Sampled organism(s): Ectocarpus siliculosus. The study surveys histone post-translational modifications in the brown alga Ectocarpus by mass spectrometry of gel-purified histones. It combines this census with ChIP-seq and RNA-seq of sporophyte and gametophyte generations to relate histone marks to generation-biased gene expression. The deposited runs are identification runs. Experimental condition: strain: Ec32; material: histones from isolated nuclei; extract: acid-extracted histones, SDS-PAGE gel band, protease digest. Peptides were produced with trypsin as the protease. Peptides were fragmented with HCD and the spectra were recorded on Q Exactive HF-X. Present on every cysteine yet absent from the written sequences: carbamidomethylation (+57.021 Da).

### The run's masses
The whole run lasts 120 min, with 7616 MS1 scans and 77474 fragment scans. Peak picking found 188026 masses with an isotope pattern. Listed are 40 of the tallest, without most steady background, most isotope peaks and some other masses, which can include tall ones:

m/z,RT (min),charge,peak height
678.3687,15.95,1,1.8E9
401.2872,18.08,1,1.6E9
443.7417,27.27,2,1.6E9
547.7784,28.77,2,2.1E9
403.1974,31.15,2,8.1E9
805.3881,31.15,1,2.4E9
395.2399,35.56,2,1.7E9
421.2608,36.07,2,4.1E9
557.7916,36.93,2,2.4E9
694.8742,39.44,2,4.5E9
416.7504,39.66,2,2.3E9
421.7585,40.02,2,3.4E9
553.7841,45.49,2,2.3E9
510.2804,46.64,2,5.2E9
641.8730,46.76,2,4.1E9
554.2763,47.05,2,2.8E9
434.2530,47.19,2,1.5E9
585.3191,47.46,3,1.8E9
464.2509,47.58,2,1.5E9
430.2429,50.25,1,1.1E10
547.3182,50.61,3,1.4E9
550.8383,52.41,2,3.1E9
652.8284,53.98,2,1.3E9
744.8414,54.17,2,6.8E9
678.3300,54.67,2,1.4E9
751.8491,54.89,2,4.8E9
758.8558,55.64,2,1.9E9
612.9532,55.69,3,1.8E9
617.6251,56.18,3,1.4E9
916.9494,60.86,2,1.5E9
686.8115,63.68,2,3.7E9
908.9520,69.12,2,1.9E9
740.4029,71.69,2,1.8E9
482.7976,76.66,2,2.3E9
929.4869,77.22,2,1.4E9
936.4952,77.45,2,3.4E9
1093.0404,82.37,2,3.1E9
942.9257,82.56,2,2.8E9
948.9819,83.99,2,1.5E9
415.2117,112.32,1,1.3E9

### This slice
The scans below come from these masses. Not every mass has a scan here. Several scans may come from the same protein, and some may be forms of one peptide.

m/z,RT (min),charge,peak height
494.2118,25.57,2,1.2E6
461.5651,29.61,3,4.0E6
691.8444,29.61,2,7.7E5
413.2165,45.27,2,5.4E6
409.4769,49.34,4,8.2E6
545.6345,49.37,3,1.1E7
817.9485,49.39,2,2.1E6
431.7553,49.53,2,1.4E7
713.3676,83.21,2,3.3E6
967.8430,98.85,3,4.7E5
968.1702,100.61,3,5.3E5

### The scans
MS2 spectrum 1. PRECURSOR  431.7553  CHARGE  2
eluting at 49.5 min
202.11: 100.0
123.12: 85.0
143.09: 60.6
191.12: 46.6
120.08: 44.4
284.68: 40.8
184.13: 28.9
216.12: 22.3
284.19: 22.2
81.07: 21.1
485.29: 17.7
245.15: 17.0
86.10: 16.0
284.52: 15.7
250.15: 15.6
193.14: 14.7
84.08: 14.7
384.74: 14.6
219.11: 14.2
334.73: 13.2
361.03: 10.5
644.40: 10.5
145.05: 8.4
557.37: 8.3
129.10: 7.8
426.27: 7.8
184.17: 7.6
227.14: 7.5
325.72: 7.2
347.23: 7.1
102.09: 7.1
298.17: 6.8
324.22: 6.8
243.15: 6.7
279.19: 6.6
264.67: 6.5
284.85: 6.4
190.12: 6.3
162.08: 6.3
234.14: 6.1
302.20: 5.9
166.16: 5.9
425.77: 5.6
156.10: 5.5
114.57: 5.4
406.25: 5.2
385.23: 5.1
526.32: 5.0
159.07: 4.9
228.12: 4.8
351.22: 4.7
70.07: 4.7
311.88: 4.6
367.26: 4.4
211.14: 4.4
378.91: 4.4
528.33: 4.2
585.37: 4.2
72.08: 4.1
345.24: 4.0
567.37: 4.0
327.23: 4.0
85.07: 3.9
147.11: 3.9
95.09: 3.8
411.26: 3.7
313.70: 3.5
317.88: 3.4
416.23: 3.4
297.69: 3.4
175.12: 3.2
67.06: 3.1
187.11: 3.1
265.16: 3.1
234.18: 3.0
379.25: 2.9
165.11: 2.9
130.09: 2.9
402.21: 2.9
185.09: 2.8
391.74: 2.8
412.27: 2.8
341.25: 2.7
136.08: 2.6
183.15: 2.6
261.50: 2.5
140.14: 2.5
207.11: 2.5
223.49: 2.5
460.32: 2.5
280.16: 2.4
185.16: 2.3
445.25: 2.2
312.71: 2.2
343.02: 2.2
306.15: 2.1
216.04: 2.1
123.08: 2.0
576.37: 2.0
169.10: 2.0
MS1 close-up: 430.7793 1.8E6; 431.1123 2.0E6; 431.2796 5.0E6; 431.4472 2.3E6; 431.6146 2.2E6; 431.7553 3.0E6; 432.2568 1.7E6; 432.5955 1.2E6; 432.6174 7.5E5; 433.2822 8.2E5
Proposed sequence: AFSPLLSK
Confidence: high, 99%
From: Thioredoxin domain-containing protein (Esi_0021_0053, D7FR43)
Peak annotations: 191.12: a2, 120.08: immonium F, 86.10: immonium L/I, 84.08: immonium K-NH3, 219.11: b2, 644.40: y6, 557.37: y5, 129.10: y1-H2O, 347.23: y3, 279.19: y5++, 234.14: y2, 70.07: immonium P, 147.11: y1, 313.70: y6-H2O++, 130.09: y1-NH3, 460.32: y4, 306.15: b3

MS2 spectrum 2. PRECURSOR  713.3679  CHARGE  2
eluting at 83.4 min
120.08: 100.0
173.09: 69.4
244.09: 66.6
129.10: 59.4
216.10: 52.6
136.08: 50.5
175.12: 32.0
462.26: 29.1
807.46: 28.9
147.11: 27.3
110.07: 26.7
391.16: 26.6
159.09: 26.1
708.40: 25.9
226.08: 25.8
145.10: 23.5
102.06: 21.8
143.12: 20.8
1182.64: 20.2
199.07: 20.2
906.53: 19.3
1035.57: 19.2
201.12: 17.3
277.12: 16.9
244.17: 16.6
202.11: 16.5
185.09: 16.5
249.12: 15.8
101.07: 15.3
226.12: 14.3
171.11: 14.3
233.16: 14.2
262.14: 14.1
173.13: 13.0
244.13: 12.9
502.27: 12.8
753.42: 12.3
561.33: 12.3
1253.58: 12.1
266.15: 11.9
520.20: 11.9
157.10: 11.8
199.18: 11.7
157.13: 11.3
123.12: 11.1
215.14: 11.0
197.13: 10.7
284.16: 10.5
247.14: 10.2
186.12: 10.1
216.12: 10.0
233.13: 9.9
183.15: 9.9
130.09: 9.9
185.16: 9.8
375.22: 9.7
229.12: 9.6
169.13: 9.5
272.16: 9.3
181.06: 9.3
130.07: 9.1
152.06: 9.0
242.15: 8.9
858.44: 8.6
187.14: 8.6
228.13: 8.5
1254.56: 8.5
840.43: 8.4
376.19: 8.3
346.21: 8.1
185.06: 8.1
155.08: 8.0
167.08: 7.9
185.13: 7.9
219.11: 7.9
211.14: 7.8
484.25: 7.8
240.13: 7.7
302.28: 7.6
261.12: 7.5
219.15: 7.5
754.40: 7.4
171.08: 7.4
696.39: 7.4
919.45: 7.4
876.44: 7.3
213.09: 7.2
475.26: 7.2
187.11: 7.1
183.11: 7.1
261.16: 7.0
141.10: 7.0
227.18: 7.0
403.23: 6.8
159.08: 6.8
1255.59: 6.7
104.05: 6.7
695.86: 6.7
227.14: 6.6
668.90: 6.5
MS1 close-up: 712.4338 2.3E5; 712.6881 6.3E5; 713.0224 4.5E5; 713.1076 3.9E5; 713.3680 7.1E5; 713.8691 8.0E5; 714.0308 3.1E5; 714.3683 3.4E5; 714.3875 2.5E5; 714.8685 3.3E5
Proposed sequence: NEFEVVFVSLDK
Confidence: high, 99%
From: Thioredoxin domain-containing protein (Esi_0021_0053, D7FR43)
Peak annotations: 120.08: immonium F, 244.09: b2, 129.10: y1-H2O, 216.10: a2, 462.26: y4, 807.46: y7, 147.11: y1, 391.16: b3, 708.40: y6, 226.08: b2-H2O, 102.06: immonium E, 1182.64: y10, 906.53: y8, 1035.57: y9, 262.14: y2, 244.13: y2-H2O, 561.33: y5, 520.20: b4, 130.09: y1-NH3, 375.22: y3, 376.19: int FEV, 346.21: int VVF, 475.26: int FEVV

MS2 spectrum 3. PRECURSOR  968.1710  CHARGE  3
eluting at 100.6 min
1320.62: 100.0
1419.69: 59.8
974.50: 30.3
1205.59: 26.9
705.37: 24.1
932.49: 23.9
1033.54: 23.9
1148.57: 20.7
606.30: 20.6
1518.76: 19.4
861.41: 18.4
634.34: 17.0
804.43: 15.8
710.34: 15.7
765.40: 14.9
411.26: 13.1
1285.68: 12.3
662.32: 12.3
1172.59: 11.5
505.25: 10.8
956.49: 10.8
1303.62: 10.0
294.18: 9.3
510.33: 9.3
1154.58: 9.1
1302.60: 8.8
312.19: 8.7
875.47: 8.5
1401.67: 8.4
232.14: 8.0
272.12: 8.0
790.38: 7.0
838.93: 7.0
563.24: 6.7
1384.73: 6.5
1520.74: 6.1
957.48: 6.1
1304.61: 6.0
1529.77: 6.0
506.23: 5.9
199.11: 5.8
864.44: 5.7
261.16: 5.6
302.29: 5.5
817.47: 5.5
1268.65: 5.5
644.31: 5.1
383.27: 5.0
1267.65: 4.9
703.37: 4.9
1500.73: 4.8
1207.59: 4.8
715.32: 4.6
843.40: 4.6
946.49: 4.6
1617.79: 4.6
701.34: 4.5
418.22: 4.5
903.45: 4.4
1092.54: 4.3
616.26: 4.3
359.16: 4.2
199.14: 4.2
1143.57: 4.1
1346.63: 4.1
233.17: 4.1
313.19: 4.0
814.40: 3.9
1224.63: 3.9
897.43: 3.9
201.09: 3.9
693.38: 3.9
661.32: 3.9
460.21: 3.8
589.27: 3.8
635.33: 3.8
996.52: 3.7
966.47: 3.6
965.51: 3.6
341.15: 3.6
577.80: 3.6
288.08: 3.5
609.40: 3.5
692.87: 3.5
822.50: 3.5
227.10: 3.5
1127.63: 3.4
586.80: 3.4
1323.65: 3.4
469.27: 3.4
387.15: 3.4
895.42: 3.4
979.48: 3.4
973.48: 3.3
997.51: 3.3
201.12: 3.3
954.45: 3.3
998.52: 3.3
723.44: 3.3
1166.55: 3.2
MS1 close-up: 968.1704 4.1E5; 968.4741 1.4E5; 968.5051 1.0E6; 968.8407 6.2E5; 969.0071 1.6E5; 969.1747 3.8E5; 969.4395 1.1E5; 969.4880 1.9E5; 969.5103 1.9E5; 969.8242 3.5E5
Proposed sequence: AAESFGVQALPTLVVVN[Deamidated]GDTGAVVTSWGR
Confidence: high, 99%
From: Thioredoxin domain-containing protein (Esi_0021_0053, D7FR43)
Peak annotations: 1320.62: y13, 1419.69: y14, 974.50: b10, 1205.59: y12, 705.37: y6, 932.49: y9, 1033.54: y10, 1148.57: y11, 606.30: y5, 1518.76: y15, 861.41: b9, 804.43: y7, 710.34: y14++, 411.26: int PTLV, 1285.68: b13, 662.32: b7, 1172.59: b12, 505.25: y4, 956.49: b10-H2O, 1303.62: y13-H2O iso1, 294.18: int LPT-H2O, 510.33: int PTLVV, 1154.58: b12-H2O, 1302.60: y13-H2O, 312.19: int LPT, 875.47: y8, 1401.67: y14-H2O, 232.14: y2, 272.12: b3, 790.38: b8, 563.24: b6, 1384.73: b14, 957.48: b10-NH3, 199.11: int PT, 1268.65: b13-NH3, 644.31: b7-H2O, 1267.65: b13-H2O, 1500.73: y15-H2O, 843.40: b9-H2O, 701.34: y14-H2O++, 418.22: y3, 359.16: b4, 199.14: int VV, 313.19: int QAL, 201.09: int AE, 589.27: y5-NH3, 341.15: b4-H2O, 288.08: int N[Deamidated]GD, 609.40: int PTLVVV, 387.15: int VN[Deamidated]GD, 201.12: int VT

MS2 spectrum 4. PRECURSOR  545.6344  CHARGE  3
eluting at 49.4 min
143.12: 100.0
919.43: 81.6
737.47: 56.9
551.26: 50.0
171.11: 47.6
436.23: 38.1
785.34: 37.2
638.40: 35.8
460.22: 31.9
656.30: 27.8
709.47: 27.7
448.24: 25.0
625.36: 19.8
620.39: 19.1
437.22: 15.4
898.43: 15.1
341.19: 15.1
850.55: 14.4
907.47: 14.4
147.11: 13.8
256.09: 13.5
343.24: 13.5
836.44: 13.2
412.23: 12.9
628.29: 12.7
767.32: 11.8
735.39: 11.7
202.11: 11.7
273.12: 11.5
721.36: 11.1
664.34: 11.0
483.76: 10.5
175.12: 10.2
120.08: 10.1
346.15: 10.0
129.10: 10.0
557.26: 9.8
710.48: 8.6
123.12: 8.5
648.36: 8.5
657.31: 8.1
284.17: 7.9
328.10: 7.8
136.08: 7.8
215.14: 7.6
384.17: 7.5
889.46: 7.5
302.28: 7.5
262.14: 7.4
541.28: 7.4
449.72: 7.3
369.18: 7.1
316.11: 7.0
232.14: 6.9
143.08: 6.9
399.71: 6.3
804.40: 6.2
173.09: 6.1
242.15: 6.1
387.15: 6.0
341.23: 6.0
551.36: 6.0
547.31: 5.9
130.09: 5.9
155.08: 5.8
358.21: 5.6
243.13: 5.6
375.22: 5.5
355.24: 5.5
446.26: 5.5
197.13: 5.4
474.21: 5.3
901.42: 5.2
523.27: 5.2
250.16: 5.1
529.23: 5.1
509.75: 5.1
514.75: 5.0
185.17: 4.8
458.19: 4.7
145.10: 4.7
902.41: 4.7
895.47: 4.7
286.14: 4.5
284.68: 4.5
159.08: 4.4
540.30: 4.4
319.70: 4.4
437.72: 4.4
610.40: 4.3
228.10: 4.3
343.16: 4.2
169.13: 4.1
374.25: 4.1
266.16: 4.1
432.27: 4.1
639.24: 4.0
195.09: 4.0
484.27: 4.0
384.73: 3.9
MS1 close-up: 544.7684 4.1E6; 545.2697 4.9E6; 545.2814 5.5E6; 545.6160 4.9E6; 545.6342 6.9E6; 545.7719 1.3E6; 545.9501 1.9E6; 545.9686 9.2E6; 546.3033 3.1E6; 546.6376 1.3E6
Proposed sequence: ALRPLSVLEDEAGHK
Confidence: high, 99%
From: Thioredoxin domain-containing protein (Esi_0021_0053, D7FR43)
Peak annotations: 737.47: b7, 785.34: y7, 638.40: b6, 656.30: y6, 709.47: a7, 620.39: b6-H2O, 898.43: y8, 850.55: b8, 147.11: y1, 412.23: y4, 129.10: y1-H2O, 284.17: y2, 384.17: y7-H2O++, 262.14: y5-H2O++, 541.28: y5, 449.72: y8++, 316.11: int DEA, 341.23: b3, 551.36: b5, 130.09: y1-NH3, 523.27: y5-H2O, 319.70: b6++, 610.40: a6, 266.16: y2-H2O

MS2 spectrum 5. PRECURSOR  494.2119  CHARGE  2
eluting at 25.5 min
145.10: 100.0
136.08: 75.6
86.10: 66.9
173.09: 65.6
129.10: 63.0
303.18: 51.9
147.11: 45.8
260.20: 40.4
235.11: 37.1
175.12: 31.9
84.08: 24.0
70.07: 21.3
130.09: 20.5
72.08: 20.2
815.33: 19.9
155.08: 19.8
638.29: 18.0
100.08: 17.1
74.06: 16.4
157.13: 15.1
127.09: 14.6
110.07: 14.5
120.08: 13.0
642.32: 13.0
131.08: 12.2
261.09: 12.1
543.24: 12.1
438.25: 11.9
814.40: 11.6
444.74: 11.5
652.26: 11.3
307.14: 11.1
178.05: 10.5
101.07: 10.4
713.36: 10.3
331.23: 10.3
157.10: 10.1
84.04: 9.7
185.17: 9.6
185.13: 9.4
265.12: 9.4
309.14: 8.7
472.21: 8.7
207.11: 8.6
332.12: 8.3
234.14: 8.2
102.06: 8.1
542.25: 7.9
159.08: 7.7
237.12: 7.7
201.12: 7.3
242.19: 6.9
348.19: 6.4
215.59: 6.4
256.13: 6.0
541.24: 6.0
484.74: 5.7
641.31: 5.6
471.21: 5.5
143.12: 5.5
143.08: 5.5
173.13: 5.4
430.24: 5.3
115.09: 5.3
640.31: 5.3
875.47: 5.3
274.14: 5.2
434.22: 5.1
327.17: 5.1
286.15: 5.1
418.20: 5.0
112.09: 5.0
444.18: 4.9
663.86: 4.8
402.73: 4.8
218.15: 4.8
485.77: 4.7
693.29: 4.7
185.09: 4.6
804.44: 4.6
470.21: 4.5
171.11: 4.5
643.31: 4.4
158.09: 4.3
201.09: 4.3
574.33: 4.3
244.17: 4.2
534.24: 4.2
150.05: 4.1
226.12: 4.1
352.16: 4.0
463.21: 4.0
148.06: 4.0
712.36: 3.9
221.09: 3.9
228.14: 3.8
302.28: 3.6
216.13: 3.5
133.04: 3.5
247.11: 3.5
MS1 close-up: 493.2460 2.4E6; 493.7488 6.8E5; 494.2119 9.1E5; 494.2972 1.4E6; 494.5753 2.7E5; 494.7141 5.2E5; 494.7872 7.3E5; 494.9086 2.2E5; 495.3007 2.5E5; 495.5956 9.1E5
Proposed sequence: unassigned

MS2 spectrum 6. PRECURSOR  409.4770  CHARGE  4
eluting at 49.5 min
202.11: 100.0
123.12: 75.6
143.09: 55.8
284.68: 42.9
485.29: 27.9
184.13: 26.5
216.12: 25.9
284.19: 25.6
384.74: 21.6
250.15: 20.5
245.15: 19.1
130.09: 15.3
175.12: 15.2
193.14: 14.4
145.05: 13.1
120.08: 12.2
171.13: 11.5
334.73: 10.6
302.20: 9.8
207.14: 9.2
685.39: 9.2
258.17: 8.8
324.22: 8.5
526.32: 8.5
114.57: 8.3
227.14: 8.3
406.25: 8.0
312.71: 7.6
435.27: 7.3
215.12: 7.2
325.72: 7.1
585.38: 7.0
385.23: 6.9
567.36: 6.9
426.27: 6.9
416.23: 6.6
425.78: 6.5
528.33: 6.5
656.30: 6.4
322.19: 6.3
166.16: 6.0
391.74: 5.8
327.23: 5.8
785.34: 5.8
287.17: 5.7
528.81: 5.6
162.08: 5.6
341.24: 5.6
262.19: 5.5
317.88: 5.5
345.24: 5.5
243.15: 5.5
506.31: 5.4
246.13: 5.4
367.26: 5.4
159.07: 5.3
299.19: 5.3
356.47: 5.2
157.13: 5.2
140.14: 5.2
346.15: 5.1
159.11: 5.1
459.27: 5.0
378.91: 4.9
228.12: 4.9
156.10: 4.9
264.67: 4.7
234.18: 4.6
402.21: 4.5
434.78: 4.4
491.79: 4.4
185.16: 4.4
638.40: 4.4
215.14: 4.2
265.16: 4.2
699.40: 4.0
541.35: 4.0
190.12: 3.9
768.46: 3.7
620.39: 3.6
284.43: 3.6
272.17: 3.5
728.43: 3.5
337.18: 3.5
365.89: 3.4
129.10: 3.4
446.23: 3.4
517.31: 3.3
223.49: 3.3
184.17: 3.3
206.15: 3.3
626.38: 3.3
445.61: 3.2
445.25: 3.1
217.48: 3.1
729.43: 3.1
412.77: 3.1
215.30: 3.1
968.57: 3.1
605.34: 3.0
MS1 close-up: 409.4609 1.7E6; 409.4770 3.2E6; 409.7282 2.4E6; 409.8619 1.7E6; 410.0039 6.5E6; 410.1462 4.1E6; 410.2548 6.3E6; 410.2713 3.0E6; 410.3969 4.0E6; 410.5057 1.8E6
The same neutral mass as scan 4, at another charge and at about the same time. Recurring here: scan 4's b6, y6 and y7.
Proposed sequence: ALRPLSVLEDEAGHK
Confidence: low, 60%
Runners-up: something unlisted (low, 40%)
From: Thioredoxin domain-containing protein (Esi_0021_0053, D7FR43), if the peptide is right
Peak annotations: 130.09: y1-NH3, 426.27: b8++ iso1, 425.78: b8++, 656.30: y6, 785.34: y7, 157.13: a2, 638.40: b6, 620.39: b6-H2O, 129.10: y1-H2O

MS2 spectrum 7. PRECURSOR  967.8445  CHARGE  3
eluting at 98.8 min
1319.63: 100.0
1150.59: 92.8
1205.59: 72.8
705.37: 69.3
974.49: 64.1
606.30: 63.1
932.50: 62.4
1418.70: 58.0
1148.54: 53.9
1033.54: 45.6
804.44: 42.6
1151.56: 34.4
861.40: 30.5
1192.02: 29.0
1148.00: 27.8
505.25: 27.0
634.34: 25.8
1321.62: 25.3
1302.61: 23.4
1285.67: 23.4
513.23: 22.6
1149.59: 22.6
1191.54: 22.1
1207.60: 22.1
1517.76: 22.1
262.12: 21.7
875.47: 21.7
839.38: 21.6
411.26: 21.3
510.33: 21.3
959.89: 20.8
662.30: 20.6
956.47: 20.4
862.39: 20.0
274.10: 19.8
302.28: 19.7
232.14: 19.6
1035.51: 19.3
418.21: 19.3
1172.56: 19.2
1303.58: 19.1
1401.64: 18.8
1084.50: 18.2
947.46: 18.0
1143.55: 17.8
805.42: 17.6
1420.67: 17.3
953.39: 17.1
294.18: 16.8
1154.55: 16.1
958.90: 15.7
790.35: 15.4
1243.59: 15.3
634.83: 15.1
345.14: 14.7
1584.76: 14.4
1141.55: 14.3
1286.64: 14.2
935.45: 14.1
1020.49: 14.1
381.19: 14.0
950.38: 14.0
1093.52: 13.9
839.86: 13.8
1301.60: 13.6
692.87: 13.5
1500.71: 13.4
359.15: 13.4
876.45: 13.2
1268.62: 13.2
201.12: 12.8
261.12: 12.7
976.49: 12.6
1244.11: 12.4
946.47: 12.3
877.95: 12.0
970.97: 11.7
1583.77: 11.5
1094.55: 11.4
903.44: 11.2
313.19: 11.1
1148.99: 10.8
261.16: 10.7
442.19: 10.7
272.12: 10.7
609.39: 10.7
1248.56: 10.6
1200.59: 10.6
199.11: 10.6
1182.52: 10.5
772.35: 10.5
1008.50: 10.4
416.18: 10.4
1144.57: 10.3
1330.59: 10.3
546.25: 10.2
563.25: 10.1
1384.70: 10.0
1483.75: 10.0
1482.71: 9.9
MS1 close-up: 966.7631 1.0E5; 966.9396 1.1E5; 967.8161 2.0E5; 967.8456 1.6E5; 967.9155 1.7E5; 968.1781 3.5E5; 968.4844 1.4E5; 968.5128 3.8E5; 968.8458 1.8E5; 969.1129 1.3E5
Compared with scan 3, the neutral mass is about 0.98 Da lighter. The peaks in common include scan 3's y4, y5, y6, y7, y8, y9, y10 and y12. Shifted by that mass: that scan's y13 to 1319.63, y14 to 1418.70, y15 to 1517.76.
Proposed sequence: AAESFGVQALPTLVVVNGDTGAVVTSWGR
Confidence: high, 99%
From: Thioredoxin domain-containing protein (Esi_0021_0053, D7FR43)
Peak annotations: 1319.63: y13, 1205.59: y12, 705.37: y6, 974.49: b10, 606.30: y5, 932.50: y9, 1418.70: y14, 1033.54: y10, 804.44: y7, 861.40: b9, 505.25: y4, 1302.61: y13-NH3, 1285.67: b13, 1517.76: y15, 875.47: y8, 411.26: int PTLV, 510.33: int PTLVV, 662.30: b7, 956.47: b10-H2O, 274.10: int GDT, 232.14: y2, 418.21: y3, 345.14: int DTGA, 1301.60: y13-H2O, 359.15: b4, 313.19: int QAL, 272.12: b3, 609.39: int PTLVVV, 772.35: b8-H2O, 563.25: b6

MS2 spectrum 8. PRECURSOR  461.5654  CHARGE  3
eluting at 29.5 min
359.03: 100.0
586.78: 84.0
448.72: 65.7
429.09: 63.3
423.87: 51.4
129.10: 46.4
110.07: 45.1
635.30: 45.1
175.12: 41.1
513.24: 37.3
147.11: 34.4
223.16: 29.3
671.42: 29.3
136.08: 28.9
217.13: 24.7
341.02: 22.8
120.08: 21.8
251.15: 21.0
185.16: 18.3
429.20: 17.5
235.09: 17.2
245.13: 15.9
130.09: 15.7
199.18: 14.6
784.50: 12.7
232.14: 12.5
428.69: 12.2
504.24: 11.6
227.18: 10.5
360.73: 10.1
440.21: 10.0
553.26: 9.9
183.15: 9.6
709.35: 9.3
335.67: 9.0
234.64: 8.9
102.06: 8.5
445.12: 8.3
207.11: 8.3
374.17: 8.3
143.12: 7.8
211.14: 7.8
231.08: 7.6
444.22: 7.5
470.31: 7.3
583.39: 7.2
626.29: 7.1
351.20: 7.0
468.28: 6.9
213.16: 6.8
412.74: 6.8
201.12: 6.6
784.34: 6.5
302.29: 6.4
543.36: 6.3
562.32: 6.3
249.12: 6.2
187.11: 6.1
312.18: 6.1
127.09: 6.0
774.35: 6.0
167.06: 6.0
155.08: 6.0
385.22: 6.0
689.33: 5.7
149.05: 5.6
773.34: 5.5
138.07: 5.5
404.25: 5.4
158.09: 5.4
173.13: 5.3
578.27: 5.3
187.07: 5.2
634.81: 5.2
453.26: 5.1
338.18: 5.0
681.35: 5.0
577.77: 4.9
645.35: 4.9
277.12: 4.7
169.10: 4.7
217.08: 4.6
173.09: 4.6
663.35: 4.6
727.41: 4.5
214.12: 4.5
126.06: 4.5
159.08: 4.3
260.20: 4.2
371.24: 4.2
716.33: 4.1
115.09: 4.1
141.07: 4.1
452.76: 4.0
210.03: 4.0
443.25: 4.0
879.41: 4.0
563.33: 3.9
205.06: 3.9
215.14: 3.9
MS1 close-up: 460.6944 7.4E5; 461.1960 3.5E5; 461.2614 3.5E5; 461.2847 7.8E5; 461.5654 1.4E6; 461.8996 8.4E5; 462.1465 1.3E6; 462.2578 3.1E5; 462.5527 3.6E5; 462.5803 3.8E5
Proposed sequence: LPFEPESDRHR
Confidence: high, 99%
From: Thioredoxin domain-containing protein (Esi_0021_0053, D7FR43)
Peak annotations: 586.78: y9++, 448.72: y7++, 423.87: y10+++, 110.07: immonium H, 635.30: y10++, 175.12: y1, 513.24: y8++, 120.08: immonium F, 504.24: y8-H2O++, 440.21: y7-NH3++, 183.15: a2, 335.67: y5++, 234.64: y3++, 102.06: immonium E, 374.17: int PFE, 211.14: b2, 626.29: y10-H2O++, 468.28: y3, 312.18: y2, 158.09: y1-NH3, 578.27: y9-H2O++ iso1, 577.77: y9-H2O++, 879.41: y7-NH3
Probable second peptide in the scan: HIQAIIAR/2 at m/z 461.28, with 251.15: b2, 543.36: y5, 563.33: b5, 671.42: y6, 784.50: y7

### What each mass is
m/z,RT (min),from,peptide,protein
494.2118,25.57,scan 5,unknown,-
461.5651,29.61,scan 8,LPFEPESDRHR,Thioredoxin domain-containing protein (D7FR43)
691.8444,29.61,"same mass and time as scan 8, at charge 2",LPFEPESDRHR,Thioredoxin domain-containing protein (D7FR43)
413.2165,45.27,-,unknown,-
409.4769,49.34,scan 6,ALRPLSVLEDEAGHK (uncertain),"Thioredoxin domain-containing protein (D7FR43), if the peptide is right"
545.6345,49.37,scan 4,ALRPLSVLEDEAGHK,Thioredoxin domain-containing protein (D7FR43)
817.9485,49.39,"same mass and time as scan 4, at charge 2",ALRPLSVLEDEAGHK,Thioredoxin domain-containing protein (D7FR43)
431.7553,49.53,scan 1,AFSPLLSK,Thioredoxin domain-containing protein (D7FR43)
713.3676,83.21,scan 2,NEFEVVFVSLDK,Thioredoxin domain-containing protein (D7FR43)
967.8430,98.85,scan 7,AAESFGVQALPTLVVVNGDTGAVVTSWGR,Thioredoxin domain-containing protein (D7FR43)
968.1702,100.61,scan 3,AAESFGVQALPTLVVVN[Deamidated]GDTGAVVTSWGR,Thioredoxin domain-containing protein (D7FR43)

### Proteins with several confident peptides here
- Scans 1, 2, 3, 4, 7 and 8: 5 peptides of Thioredoxin domain-containing protein (Esi_0021_0053, D7FR43). These scans cover residues 39-53, 79-86, 93-104 and 121-160 of its 190 residues. Scan 6 may belong here too.